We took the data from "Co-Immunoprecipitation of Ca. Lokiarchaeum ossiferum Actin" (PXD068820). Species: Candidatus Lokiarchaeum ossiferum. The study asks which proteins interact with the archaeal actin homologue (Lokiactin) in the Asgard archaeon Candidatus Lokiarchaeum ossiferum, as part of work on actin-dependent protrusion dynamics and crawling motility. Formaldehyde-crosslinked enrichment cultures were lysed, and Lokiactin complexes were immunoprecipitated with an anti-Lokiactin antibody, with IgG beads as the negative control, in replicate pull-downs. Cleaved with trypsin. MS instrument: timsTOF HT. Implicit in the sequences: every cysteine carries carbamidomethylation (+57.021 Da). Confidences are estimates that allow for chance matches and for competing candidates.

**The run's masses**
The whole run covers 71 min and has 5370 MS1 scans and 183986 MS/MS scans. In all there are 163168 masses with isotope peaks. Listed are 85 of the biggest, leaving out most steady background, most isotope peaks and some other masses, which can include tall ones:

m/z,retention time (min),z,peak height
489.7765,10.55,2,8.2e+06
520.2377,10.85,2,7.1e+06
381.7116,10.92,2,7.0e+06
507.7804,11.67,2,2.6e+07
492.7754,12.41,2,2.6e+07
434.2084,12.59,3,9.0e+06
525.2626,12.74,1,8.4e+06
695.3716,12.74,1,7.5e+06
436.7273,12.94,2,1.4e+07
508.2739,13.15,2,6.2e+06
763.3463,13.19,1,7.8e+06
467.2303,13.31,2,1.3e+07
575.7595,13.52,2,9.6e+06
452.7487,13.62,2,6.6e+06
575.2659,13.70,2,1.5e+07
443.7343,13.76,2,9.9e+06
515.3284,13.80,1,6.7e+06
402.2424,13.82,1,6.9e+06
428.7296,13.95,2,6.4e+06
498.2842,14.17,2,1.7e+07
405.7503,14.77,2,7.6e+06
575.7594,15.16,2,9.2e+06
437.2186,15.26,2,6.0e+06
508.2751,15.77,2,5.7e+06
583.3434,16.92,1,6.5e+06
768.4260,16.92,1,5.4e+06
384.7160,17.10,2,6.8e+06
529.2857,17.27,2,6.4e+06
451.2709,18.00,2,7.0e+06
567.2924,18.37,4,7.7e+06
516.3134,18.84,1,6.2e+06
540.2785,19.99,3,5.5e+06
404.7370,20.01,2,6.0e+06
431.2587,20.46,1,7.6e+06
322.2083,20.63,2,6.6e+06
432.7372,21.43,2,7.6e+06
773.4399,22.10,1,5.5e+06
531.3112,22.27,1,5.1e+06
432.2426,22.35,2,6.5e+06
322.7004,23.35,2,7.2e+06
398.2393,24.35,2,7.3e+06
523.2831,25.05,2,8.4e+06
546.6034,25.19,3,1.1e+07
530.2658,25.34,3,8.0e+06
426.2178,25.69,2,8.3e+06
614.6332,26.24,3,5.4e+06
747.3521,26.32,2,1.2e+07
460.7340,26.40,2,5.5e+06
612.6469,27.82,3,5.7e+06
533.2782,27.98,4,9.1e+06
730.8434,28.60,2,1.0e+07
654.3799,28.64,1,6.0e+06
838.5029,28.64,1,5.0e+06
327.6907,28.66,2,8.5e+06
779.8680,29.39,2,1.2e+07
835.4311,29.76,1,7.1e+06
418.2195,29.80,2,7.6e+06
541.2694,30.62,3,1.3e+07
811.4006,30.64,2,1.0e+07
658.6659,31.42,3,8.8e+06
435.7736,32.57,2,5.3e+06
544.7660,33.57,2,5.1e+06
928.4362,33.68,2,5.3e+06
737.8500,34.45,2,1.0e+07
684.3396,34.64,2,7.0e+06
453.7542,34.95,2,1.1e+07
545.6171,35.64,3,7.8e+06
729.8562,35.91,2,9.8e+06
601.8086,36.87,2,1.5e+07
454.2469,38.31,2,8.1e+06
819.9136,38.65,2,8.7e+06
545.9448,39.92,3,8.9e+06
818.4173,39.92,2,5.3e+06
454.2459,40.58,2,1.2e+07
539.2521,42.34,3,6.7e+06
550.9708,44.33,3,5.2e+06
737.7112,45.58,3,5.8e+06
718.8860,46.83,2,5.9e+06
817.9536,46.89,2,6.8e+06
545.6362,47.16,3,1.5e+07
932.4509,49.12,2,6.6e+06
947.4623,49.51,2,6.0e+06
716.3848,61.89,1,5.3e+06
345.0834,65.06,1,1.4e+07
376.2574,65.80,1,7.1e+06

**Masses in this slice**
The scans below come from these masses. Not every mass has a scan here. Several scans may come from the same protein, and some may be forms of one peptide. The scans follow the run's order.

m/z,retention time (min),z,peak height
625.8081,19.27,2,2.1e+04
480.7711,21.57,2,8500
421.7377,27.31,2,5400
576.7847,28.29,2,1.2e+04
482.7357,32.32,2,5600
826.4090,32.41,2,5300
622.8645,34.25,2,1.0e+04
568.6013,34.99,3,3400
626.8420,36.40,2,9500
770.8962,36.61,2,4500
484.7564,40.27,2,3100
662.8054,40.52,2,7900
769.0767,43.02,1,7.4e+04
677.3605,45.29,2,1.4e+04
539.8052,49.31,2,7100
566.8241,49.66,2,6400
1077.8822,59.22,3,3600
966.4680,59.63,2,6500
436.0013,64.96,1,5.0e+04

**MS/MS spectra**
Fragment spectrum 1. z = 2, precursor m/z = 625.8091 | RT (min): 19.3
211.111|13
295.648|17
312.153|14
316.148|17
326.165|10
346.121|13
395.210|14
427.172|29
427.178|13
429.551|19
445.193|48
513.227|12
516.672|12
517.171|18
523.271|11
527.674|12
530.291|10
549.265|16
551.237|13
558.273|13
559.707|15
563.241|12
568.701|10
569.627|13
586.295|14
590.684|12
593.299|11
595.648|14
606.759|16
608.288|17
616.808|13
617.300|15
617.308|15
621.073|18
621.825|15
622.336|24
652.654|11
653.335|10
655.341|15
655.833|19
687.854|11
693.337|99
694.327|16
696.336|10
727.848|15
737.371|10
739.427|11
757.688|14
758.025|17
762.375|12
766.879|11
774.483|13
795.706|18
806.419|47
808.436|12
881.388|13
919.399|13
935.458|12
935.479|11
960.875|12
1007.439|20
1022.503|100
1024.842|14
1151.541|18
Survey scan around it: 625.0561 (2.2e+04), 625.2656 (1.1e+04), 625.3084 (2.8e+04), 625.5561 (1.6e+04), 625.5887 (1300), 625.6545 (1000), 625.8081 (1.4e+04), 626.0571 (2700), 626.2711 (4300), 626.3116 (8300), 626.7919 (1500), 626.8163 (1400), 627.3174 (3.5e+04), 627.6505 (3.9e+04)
Identified fragments: y6 at 693.337, y7 at 806.419, y8 at 935.458, y9 at 1022.503, y10 at 1151.541, b3 at 316.148, b4 at 445.193, b5 at 558.273, b2-H2O at 211.111, b4-H2O at 427.178, p-H2O^2 at 616.808, p-NH3^2 at 617.300, internal-ESE at 346.121, p-H2O^2+i at 617.308
Leading candidate: VESEITTENTK
Probability: 0.99
Protein: Transcription regulator TrmB N-terminal domain-containing protein (NEF87_000448, A0ABY6HLH3)

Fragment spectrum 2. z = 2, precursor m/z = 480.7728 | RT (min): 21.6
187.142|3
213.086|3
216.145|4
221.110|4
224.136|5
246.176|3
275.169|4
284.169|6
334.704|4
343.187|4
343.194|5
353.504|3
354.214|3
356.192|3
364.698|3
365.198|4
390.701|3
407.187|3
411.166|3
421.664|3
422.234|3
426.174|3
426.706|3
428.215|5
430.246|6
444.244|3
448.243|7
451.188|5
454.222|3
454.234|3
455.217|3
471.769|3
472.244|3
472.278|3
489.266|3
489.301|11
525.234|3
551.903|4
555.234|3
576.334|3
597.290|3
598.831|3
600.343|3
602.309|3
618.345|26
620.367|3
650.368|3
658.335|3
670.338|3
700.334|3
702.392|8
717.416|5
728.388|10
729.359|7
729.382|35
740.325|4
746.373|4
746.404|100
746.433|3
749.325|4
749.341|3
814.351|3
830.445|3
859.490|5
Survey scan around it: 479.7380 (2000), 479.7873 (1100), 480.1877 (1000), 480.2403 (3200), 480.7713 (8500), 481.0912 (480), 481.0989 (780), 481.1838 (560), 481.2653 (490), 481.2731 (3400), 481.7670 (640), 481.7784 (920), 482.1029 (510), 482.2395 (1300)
Identified fragments: y2 at 275.169, y4 at 489.301, y5 at 618.345, y6 at 746.404, y7 at 859.490, y7^2 at 430.246, b3 at 343.194, b4 at 472.244, y4-NH3 at 472.278, y5-H2O at 600.343, y6-H2O at 728.388, y6-NH3 at 729.382, y6-H2O^2 at 364.698, y6-NH3^2 at 365.198, b4-H2O at 454.234, b4-NH3 at 455.217, a2 at 187.142, a4 at 444.244, p-H2O^2 at 471.769
Leading candidate: TIQETIQK
Probability: 0.95
Protein: Transcription regulator TrmB N-terminal domain-containing protein (NEF87_000448, A0ABY6HLH3)

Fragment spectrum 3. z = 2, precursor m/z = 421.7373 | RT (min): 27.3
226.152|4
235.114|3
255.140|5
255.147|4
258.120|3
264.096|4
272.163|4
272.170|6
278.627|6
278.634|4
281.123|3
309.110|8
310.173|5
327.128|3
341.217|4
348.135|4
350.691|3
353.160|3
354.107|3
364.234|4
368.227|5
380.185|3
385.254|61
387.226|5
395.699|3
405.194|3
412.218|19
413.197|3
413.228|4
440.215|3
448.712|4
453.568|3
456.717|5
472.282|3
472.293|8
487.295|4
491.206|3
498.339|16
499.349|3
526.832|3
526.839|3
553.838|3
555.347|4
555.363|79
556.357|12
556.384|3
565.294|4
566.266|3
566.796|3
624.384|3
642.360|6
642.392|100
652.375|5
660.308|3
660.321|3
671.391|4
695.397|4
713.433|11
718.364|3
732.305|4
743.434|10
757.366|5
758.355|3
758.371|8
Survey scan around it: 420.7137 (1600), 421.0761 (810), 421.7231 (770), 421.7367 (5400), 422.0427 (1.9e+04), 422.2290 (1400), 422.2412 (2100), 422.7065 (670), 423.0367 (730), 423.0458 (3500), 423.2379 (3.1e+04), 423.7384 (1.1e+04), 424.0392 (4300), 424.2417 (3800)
Identified fragments: y2 at 272.170, y3 at 385.254, y4 at 498.339, y5 at 555.363, y6 at 642.392, y7 at 713.433, y2-NH3 at 255.147, y3-NH3 at 368.227, y6-H2O at 624.384, b4-H2O at 327.128, b5-H2O at 440.215, p-NH3^2 at 413.228
Leading candidate: EASGIIPR
Probability: 0.99
Protein: Transcription regulator TrmB N-terminal domain-containing protein (NEF87_000448, A0ABY6HLH3)

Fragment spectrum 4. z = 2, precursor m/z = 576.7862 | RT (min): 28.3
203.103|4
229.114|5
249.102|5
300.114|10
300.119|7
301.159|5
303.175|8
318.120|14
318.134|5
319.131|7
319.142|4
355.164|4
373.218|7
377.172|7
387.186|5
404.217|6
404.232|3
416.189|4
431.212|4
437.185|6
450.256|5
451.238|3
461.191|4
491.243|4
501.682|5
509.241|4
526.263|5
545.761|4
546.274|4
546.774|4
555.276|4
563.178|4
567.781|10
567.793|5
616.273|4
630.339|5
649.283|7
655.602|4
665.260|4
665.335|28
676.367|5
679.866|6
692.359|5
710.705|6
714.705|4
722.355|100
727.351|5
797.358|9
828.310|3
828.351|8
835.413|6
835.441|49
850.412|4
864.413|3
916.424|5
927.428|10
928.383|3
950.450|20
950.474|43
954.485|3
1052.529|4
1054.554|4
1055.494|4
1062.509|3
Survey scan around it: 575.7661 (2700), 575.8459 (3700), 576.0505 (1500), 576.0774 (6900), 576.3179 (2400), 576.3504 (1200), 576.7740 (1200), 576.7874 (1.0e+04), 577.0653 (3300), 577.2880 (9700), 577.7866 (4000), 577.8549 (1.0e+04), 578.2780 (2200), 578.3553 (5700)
Identified fragments: y2 at 303.175, y5 at 665.335, y6 at 722.355, y7 at 835.441, y8 at 950.474, y9^2 at 526.263, b2 at 203.103, b3 at 318.134, b4 at 431.212, b3-H2O at 300.119, p-H2O^2 at 567.781, internal-TDLG at 387.186
Leading candidate: TTDLGSQFQR
Probability: 0.99
Protein: Transcription regulator TrmB N-terminal domain-containing protein (NEF87_000448, A0ABY6HLH3)

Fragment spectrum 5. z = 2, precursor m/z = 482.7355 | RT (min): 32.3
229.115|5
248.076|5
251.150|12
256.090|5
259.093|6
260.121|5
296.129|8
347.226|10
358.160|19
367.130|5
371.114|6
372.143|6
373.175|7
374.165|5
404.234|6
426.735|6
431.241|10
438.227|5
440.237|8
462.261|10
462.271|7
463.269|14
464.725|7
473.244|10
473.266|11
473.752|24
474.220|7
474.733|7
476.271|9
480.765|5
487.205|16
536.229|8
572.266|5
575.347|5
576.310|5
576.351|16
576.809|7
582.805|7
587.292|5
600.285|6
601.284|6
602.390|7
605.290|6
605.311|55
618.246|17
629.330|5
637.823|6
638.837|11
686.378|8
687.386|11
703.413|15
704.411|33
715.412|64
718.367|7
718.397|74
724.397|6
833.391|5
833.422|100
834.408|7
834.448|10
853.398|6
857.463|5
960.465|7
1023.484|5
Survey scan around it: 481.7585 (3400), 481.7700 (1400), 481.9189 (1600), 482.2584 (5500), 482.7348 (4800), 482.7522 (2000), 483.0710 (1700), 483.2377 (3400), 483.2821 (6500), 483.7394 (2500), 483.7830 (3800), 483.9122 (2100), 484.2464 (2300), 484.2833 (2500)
Identified fragments: y3 at 347.226, y4 at 476.271, y5 at 605.311, y6 at 718.397, y7 at 833.422, b5 at 618.246, p-NH3^2 at 474.220, internal-DIE at 358.160, internal-DIEE at 487.205
Leading candidate: MDIEEISK
Probability: 0.99
Protein: Transcription regulator TrmB N-terminal domain-containing protein (NEF87_000448, A0ABY6HLH3)

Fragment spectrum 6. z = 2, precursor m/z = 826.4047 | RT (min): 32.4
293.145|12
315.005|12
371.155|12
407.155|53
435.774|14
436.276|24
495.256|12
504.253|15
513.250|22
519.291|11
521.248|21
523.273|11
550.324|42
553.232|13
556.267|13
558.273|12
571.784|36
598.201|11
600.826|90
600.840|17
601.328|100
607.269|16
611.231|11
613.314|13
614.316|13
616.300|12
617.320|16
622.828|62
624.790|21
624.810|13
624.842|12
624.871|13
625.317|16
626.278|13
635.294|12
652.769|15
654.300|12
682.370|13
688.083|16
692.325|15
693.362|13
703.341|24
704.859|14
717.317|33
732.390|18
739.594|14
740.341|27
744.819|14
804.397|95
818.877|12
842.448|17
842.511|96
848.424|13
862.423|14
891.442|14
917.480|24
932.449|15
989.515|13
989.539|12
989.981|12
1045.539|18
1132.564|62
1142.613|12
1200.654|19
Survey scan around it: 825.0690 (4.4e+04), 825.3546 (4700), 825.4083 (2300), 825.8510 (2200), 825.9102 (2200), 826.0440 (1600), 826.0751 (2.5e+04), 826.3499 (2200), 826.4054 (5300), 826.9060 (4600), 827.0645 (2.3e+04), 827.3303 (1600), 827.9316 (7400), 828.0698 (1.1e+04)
Identified fragments: y4 at 504.253, y6 at 703.341, y7 at 804.397, y8 at 917.480, y9 at 1045.539, y9^2 at 523.273, y10 at 1132.564, y12^2 at 704.859, b3 at 407.155, b5 at 607.269, b7 at 848.424, y10-NH3^2 at 558.273, y11-H2O^2 at 614.316, b6-H2O at 717.317, b8-NH3 at 932.449
Leading candidate: NEYISQITAQNSQR
Probability: 0.99
Protein: Transcription regulator TrmB N-terminal domain-containing protein (NEF87_000448, A0ABY6HLH3)

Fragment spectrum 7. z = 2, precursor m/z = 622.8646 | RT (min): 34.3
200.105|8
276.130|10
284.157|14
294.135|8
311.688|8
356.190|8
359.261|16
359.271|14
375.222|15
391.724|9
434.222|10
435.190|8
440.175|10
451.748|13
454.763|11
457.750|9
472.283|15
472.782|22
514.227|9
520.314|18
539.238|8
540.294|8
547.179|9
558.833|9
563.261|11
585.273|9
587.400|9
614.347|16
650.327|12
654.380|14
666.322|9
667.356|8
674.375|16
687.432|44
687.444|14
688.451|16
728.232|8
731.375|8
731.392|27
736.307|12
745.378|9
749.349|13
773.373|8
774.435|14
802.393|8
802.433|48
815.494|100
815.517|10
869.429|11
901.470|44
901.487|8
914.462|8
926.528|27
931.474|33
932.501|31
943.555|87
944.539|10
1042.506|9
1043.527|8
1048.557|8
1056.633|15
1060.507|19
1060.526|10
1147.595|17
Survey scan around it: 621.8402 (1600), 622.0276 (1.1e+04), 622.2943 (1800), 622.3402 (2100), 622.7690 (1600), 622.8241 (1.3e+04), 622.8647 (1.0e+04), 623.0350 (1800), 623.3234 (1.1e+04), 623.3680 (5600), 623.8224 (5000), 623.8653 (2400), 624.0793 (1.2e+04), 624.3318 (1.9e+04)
Identified fragments: y3 at 359.261, y6 at 687.444, y7 at 815.494, y8 at 943.555, y8^2 at 472.283, y9 at 1056.633, b7 at 773.373, y8-NH3 at 926.528, y9-NH3^2 at 520.314, b3-H2O at 284.157, b8-NH3 at 869.429, a7 at 745.378, p-NH3^2 at 614.347
Leading candidate: STIQQTNIVLK
Probability: 0.99
Protein: Transcription regulator TrmB N-terminal domain-containing protein (NEF87_000448, A0ABY6HLH3)

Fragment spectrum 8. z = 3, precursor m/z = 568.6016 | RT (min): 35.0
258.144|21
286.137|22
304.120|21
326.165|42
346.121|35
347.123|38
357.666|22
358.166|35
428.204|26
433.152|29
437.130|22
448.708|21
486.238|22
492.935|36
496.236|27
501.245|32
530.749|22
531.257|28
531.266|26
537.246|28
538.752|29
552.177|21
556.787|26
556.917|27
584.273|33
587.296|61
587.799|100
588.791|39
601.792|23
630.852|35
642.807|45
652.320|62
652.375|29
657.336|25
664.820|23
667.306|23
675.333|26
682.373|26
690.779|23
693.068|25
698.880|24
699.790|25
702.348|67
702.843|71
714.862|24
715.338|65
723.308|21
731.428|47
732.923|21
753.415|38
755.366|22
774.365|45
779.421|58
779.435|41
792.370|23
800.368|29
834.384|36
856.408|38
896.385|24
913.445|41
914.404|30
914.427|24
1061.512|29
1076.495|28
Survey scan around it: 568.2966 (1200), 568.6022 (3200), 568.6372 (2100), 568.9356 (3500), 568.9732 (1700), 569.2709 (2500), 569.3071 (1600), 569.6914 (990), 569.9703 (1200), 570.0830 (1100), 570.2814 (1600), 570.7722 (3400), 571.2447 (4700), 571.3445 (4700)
Identified fragments: y6 at 755.366, y7 at 856.408, y8 at 913.445, y9^2 at 530.749, y10^2 at 587.296, y12^2 at 702.348, y8-NH3^2 at 448.708, y11-H2O^2 at 642.807, y12^2+i at 702.843
Leading candidate: NADTELFGTHENDLK
Probability: 0.90
Protein: Transcription regulator TrmB N-terminal domain-containing protein (NEF87_000448, A0ABY6HLH3)

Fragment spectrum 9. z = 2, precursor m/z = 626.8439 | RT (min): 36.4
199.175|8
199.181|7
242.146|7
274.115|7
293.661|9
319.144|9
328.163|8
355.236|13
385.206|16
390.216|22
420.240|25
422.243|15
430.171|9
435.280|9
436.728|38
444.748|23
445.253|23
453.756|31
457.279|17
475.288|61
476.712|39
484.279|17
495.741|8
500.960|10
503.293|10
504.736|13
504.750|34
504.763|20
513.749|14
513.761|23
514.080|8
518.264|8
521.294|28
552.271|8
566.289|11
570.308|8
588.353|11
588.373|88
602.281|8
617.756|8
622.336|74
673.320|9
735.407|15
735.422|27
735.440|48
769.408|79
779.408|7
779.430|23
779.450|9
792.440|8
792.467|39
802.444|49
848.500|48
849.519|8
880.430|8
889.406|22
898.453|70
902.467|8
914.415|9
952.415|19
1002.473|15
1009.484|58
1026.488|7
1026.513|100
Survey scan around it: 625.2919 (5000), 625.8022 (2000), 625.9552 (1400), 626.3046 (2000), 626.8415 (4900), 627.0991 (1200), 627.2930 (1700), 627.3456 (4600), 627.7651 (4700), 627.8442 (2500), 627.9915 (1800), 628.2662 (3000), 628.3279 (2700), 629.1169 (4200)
Identified fragments: y4 at 420.240, y5 at 521.294, y6 at 622.336, y7 at 769.408, y7^2 at 385.206, y8 at 898.453, y9 at 1026.513, y9^2 at 513.761, y10^2 at 570.308, b3 at 355.236, b4 at 484.279, y8-H2O at 880.430, y9-NH3 at 1009.484, y9-H2O^2 at 504.750, b8-H2O at 902.467, a2 at 199.181, internal-IQEF at 518.264
Leading candidate: LIQEFTTSVSK
Probability: 0.99
Protein: Transcription regulator TrmB N-terminal domain-containing protein (NEF87_000448, A0ABY6HLH3)

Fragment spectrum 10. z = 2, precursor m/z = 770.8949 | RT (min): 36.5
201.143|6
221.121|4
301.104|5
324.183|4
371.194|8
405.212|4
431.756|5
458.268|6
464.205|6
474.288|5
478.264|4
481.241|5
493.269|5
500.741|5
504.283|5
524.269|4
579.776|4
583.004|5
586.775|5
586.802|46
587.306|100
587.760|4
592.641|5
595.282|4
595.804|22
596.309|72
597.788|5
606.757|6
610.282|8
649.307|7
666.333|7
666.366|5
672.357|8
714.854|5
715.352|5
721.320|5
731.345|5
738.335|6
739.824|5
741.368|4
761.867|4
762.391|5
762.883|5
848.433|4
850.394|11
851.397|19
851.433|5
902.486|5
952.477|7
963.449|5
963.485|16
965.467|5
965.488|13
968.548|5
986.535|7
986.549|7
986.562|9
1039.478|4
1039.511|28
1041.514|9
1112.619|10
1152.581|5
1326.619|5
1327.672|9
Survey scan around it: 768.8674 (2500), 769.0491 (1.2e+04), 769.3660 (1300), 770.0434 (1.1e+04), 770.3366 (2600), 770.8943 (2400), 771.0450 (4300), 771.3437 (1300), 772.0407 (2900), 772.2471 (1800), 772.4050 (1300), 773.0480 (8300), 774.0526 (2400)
Identified fragments: y4 at 481.241, y5 at 610.282, y6 at 738.335, y7 at 851.433, y8 at 952.477, y9 at 1039.511, y10 at 1152.581, y4-NH3 at 464.205, y6-NH3 at 721.320, b4-H2O at 371.194, b7-H2O at 672.357, p-NH3^2 at 762.391
Leading candidate: LTSSLSTLQENYGK
Probability: 0.99
Protein: Transcription regulator TrmB N-terminal domain-containing protein (NEF87_000448, A0ABY6HLH3)

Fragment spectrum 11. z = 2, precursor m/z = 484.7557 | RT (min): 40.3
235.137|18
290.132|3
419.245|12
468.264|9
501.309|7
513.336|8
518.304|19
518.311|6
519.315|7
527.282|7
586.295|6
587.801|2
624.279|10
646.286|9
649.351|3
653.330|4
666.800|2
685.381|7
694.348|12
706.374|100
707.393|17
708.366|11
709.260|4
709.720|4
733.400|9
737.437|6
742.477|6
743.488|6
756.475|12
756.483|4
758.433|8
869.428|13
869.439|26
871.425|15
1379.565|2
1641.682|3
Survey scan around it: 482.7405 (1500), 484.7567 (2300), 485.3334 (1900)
Identified fragments: y3 at 419.245, y4 at 518.311, y5 at 649.351, y6 at 706.374, y7 at 869.439
Leading candidate: VYGMVIMR
Probability: 0.99
Protein: Transcription regulator TrmB N-terminal domain-containing protein (NEF87_000448, A0ABY6HLH3)

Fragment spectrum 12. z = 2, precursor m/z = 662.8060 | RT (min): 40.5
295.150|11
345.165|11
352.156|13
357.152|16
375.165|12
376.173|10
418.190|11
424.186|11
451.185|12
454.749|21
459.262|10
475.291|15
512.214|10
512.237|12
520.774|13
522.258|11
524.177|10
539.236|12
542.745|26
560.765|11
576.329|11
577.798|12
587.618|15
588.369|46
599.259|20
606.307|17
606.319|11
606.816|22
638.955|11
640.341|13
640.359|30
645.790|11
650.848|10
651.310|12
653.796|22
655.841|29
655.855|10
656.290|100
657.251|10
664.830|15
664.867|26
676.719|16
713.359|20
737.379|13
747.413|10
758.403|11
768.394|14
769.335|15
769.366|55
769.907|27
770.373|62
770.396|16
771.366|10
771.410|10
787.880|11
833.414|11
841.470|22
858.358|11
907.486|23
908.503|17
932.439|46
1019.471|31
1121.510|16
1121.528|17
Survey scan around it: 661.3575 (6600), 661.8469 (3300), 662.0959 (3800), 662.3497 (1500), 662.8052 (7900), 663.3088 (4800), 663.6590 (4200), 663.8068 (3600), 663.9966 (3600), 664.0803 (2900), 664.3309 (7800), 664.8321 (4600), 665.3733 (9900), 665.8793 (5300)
Identified fragments: y4 at 512.237, y6 at 656.290, y7 at 769.366, y8 at 932.439, y9 at 1019.471, y10^2 at 560.765, b4-H2O at 375.165, b6-H2O at 651.310, p-H2O^2 at 653.796
Leading candidate: GFTSYLGSYSDK
Probability: 0.99
Protein: Transcription regulator TrmB N-terminal domain-containing protein (NEF87_000448, A0ABY6HLH3)

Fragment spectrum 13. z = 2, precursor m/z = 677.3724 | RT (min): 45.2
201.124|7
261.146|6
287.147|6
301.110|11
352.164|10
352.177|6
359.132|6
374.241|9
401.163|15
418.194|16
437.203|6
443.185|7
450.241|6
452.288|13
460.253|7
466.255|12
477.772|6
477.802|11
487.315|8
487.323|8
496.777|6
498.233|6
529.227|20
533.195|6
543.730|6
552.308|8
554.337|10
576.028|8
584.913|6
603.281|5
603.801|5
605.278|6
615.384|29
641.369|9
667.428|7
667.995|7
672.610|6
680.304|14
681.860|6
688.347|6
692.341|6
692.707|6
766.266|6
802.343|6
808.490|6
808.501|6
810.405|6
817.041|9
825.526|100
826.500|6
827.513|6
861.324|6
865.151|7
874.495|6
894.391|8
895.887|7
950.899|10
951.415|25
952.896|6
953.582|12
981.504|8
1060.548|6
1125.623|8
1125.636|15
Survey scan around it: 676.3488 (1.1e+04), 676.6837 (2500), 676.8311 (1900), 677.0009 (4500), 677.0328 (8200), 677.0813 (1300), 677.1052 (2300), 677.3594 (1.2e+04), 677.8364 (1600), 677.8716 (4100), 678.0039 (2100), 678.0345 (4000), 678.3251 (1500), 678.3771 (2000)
Identified fragments: y3 at 374.241, y4 at 487.323, y5 at 615.384, y7 at 825.526, y8 at 953.582, y10 at 1125.623, b4 at 401.163, b5 at 529.227, y7-NH3 at 808.490, a2 at 201.124, internal-PIQI at 452.288
Leading candidate: DLGDQPIQILNK
Probability: 0.99
Protein: Transcription regulator TrmB N-terminal domain-containing protein (NEF87_000448, A0ABY6HLH3)

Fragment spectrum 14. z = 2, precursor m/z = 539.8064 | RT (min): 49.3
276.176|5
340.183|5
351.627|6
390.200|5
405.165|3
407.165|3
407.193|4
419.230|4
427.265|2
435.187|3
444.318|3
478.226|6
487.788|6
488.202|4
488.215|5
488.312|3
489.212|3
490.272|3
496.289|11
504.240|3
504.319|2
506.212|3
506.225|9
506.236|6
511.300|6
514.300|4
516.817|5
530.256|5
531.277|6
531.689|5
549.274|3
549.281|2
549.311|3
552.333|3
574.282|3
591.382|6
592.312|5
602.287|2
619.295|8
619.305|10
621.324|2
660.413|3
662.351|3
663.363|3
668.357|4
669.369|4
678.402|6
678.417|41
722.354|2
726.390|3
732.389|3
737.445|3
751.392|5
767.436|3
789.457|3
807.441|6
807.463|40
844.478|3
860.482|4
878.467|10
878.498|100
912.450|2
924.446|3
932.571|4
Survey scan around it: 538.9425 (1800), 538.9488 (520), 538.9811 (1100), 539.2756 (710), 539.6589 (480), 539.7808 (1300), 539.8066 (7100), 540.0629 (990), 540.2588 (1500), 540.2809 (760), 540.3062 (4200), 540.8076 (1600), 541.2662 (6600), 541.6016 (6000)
Identified fragments: y4 at 444.318, y5 at 591.382, y6 at 678.417, y7 at 807.463, y8 at 878.498, y9^2 at 496.289, y6-H2O at 660.413, y7-H2O at 789.457, y8-H2O at 860.482, y9-NH3^2 at 487.788, internal-SFAL at 419.230, internal-AESF at 435.187
Leading candidate: SIAESFALLK
Probability: 0.95
Protein: Transcription regulator TrmB N-terminal domain-containing protein (NEF87_000448, A0ABY6HLH3)

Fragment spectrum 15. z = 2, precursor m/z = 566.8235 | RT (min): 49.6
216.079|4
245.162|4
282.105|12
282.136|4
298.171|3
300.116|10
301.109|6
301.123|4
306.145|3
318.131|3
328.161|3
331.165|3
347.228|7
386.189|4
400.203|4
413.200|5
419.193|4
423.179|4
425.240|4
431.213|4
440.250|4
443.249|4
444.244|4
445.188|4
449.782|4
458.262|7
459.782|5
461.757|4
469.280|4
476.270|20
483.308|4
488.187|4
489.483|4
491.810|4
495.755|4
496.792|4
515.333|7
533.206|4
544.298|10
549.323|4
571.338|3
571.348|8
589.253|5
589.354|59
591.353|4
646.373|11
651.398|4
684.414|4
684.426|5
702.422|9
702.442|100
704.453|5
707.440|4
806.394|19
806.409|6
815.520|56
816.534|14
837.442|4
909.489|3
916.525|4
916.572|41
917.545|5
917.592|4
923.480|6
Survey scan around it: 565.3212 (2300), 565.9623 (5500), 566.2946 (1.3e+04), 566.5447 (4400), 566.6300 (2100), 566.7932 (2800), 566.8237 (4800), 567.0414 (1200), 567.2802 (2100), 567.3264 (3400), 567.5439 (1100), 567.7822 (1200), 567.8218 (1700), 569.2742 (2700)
Identified fragments: y3 at 347.228, y4 at 476.270, y5 at 589.354, y6 at 702.442, y7 at 815.520, y8 at 916.572, b3 at 318.131, b4 at 431.213, b5 at 544.298, y4-H2O at 458.262, y5-H2O at 571.348, y6-H2O at 684.426, y8-H2O^2 at 449.782, b3-H2O at 300.116, b4-H2O at 413.200, internal-LIES at 443.249
Leading candidate: DTTLLIESLK
Probability: 0.99
Protein: Transcription regulator TrmB N-terminal domain-containing protein (NEF87_000448, A0ABY6HLH3)

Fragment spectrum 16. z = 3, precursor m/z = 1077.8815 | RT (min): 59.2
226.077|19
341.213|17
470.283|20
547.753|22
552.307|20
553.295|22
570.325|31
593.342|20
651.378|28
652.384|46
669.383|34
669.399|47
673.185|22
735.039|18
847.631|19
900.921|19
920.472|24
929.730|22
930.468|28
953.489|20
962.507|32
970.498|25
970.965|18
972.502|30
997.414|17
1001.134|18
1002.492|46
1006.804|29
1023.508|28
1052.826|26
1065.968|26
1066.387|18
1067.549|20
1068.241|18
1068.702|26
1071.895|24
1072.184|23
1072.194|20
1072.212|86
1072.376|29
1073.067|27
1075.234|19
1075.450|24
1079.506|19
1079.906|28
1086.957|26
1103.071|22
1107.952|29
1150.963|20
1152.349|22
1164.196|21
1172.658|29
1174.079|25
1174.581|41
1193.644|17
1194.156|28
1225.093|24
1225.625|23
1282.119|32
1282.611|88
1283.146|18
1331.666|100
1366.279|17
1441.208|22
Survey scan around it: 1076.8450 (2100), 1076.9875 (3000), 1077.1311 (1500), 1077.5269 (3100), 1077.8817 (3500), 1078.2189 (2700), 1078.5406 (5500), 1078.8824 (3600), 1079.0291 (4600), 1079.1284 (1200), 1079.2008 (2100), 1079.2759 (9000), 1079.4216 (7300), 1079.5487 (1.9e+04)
Identified fragments: y19^2 at 1023.508, y22^2 at 1174.079, y24^2 at 1282.119, y25^2 at 1331.666, y28^3 at 1002.492, b5 at 570.325, b6 at 669.399, b9 at 972.502, y17-NH3^2 at 900.921, b5-H2O at 552.307, b5-NH3 at 553.295, b6-H2O at 651.378, p-H2O^3 at 1071.895, p-NH3^3 at 1072.212, y22^2+i at 1174.581, y24^2+i at 1282.611
Leading candidate: LLQNTVDTSTLDISTQAEATITQISDHTSK
Probability: 0.60
Protein: Transcription regulator TrmB N-terminal domain-containing protein (NEF87_000448, A0ABY6HLH3), if the peptide is right

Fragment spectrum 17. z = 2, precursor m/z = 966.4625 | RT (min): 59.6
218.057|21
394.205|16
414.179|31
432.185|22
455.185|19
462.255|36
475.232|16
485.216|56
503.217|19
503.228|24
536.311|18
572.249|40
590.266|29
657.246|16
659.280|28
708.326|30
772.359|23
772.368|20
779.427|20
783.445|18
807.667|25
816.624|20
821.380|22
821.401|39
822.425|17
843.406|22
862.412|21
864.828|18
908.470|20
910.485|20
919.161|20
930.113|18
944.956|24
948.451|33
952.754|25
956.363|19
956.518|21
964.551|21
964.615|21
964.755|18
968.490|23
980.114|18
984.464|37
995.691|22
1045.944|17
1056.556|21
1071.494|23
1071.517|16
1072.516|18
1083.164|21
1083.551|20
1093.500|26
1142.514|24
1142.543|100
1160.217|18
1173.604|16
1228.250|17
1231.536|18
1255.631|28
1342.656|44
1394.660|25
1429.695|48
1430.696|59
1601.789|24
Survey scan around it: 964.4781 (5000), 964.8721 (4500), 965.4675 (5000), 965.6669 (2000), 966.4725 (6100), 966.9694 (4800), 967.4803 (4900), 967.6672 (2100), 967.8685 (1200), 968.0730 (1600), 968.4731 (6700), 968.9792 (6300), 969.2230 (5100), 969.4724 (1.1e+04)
Identified fragments: y4 at 462.255, y6 at 708.326, y7 at 821.401, y8 at 984.464, y9 at 1071.494, y10 at 1142.543, y11 at 1255.631, y12 at 1342.656, y13 at 1429.695, y15 at 1601.789, b2 at 218.057, b4 at 432.185, b5 at 503.228, b6 at 590.266, b10 at 948.451, b4-H2O at 414.179, b5-H2O at 485.216, b6-H2O at 572.249, b7-H2O at 659.280, b8-H2O at 772.368, b9-H2O at 843.406, b11-H2O at 1093.500, a5 at 475.232, y13+i at 1430.696
Leading candidate: GCITASSIASYLDMDISK
Probability: 0.99
Protein: Transcription regulator TrmB N-terminal domain-containing protein (NEF87_000448, A0ABY6HLH3)

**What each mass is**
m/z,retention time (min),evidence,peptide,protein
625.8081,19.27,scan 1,VESEITTENTK,Transcription regulator TrmB N-terminal domain-containing protein (A0ABY6HLH3)
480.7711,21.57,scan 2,TIQETIQK,Transcription regulator TrmB N-terminal domain-containing protein (A0ABY6HLH3)
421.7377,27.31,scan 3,EASGIIPR,Transcription regulator TrmB N-terminal domain-containing protein (A0ABY6HLH3)
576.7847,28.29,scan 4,TTDLGSQFQR,Transcription regulator TrmB N-terminal domain-containing protein (A0ABY6HLH3)
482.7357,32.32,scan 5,MDIEEISK,Transcription regulator TrmB N-terminal domain-containing protein (A0ABY6HLH3)
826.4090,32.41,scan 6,NEYISQITAQNSQR,Transcription regulator TrmB N-terminal domain-containing protein (A0ABY6HLH3)
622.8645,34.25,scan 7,STIQQTNIVLK,Transcription regulator TrmB N-terminal domain-containing protein (A0ABY6HLH3)
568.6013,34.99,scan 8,NADTELFGTHENDLK,Transcription regulator TrmB N-terminal domain-containing protein (A0ABY6HLH3)
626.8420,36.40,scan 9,LIQEFTTSVSK,Transcription regulator TrmB N-terminal domain-containing protein (A0ABY6HLH3)
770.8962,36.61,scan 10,LTSSLSTLQENYGK,Transcription regulator TrmB N-terminal domain-containing protein (A0ABY6HLH3)
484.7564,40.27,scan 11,VYGMVIMR,Transcription regulator TrmB N-terminal domain-containing protein (A0ABY6HLH3)
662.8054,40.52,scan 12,GFTSYLGSYSDK,Transcription regulator TrmB N-terminal domain-containing protein (A0ABY6HLH3)
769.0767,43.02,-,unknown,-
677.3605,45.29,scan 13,DLGDQPIQILNK,Transcription regulator TrmB N-terminal domain-containing protein (A0ABY6HLH3)
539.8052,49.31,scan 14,SIAESFALLK,Transcription regulator TrmB N-terminal domain-containing protein (A0ABY6HLH3)
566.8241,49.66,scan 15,DTTLLIESLK,Transcription regulator TrmB N-terminal domain-containing protein (A0ABY6HLH3)
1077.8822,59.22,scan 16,LLQNTVDTSTLDISTQAEATITQISDHTSK (uncertain),"Transcription regulator TrmB N-terminal domain-containing protein (A0ABY6HLH3), if the peptide is right"
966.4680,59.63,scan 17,GCITASSIASYLDMDISK,Transcription regulator TrmB N-terminal domain-containing protein (A0ABY6HLH3)
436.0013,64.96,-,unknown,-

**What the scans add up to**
- Scans 1, 2, 3, 4, 5, 6, 7, 8, 9, 10, 11, 12, 13, 14, 15 and 17: 16 peptides of Transcription regulator TrmB N-terminal domain-containing protein (NEF87_000448, A0ABY6HLH3). These scans cover residues 64-89, 105-112, 121-132, 190-208, 303-328, 337-346, 427-436, 441-454, 492-502, 505-518, 553-560, 752-761 and 861-872 of its 1018 residues. Scan 16 may belong here too.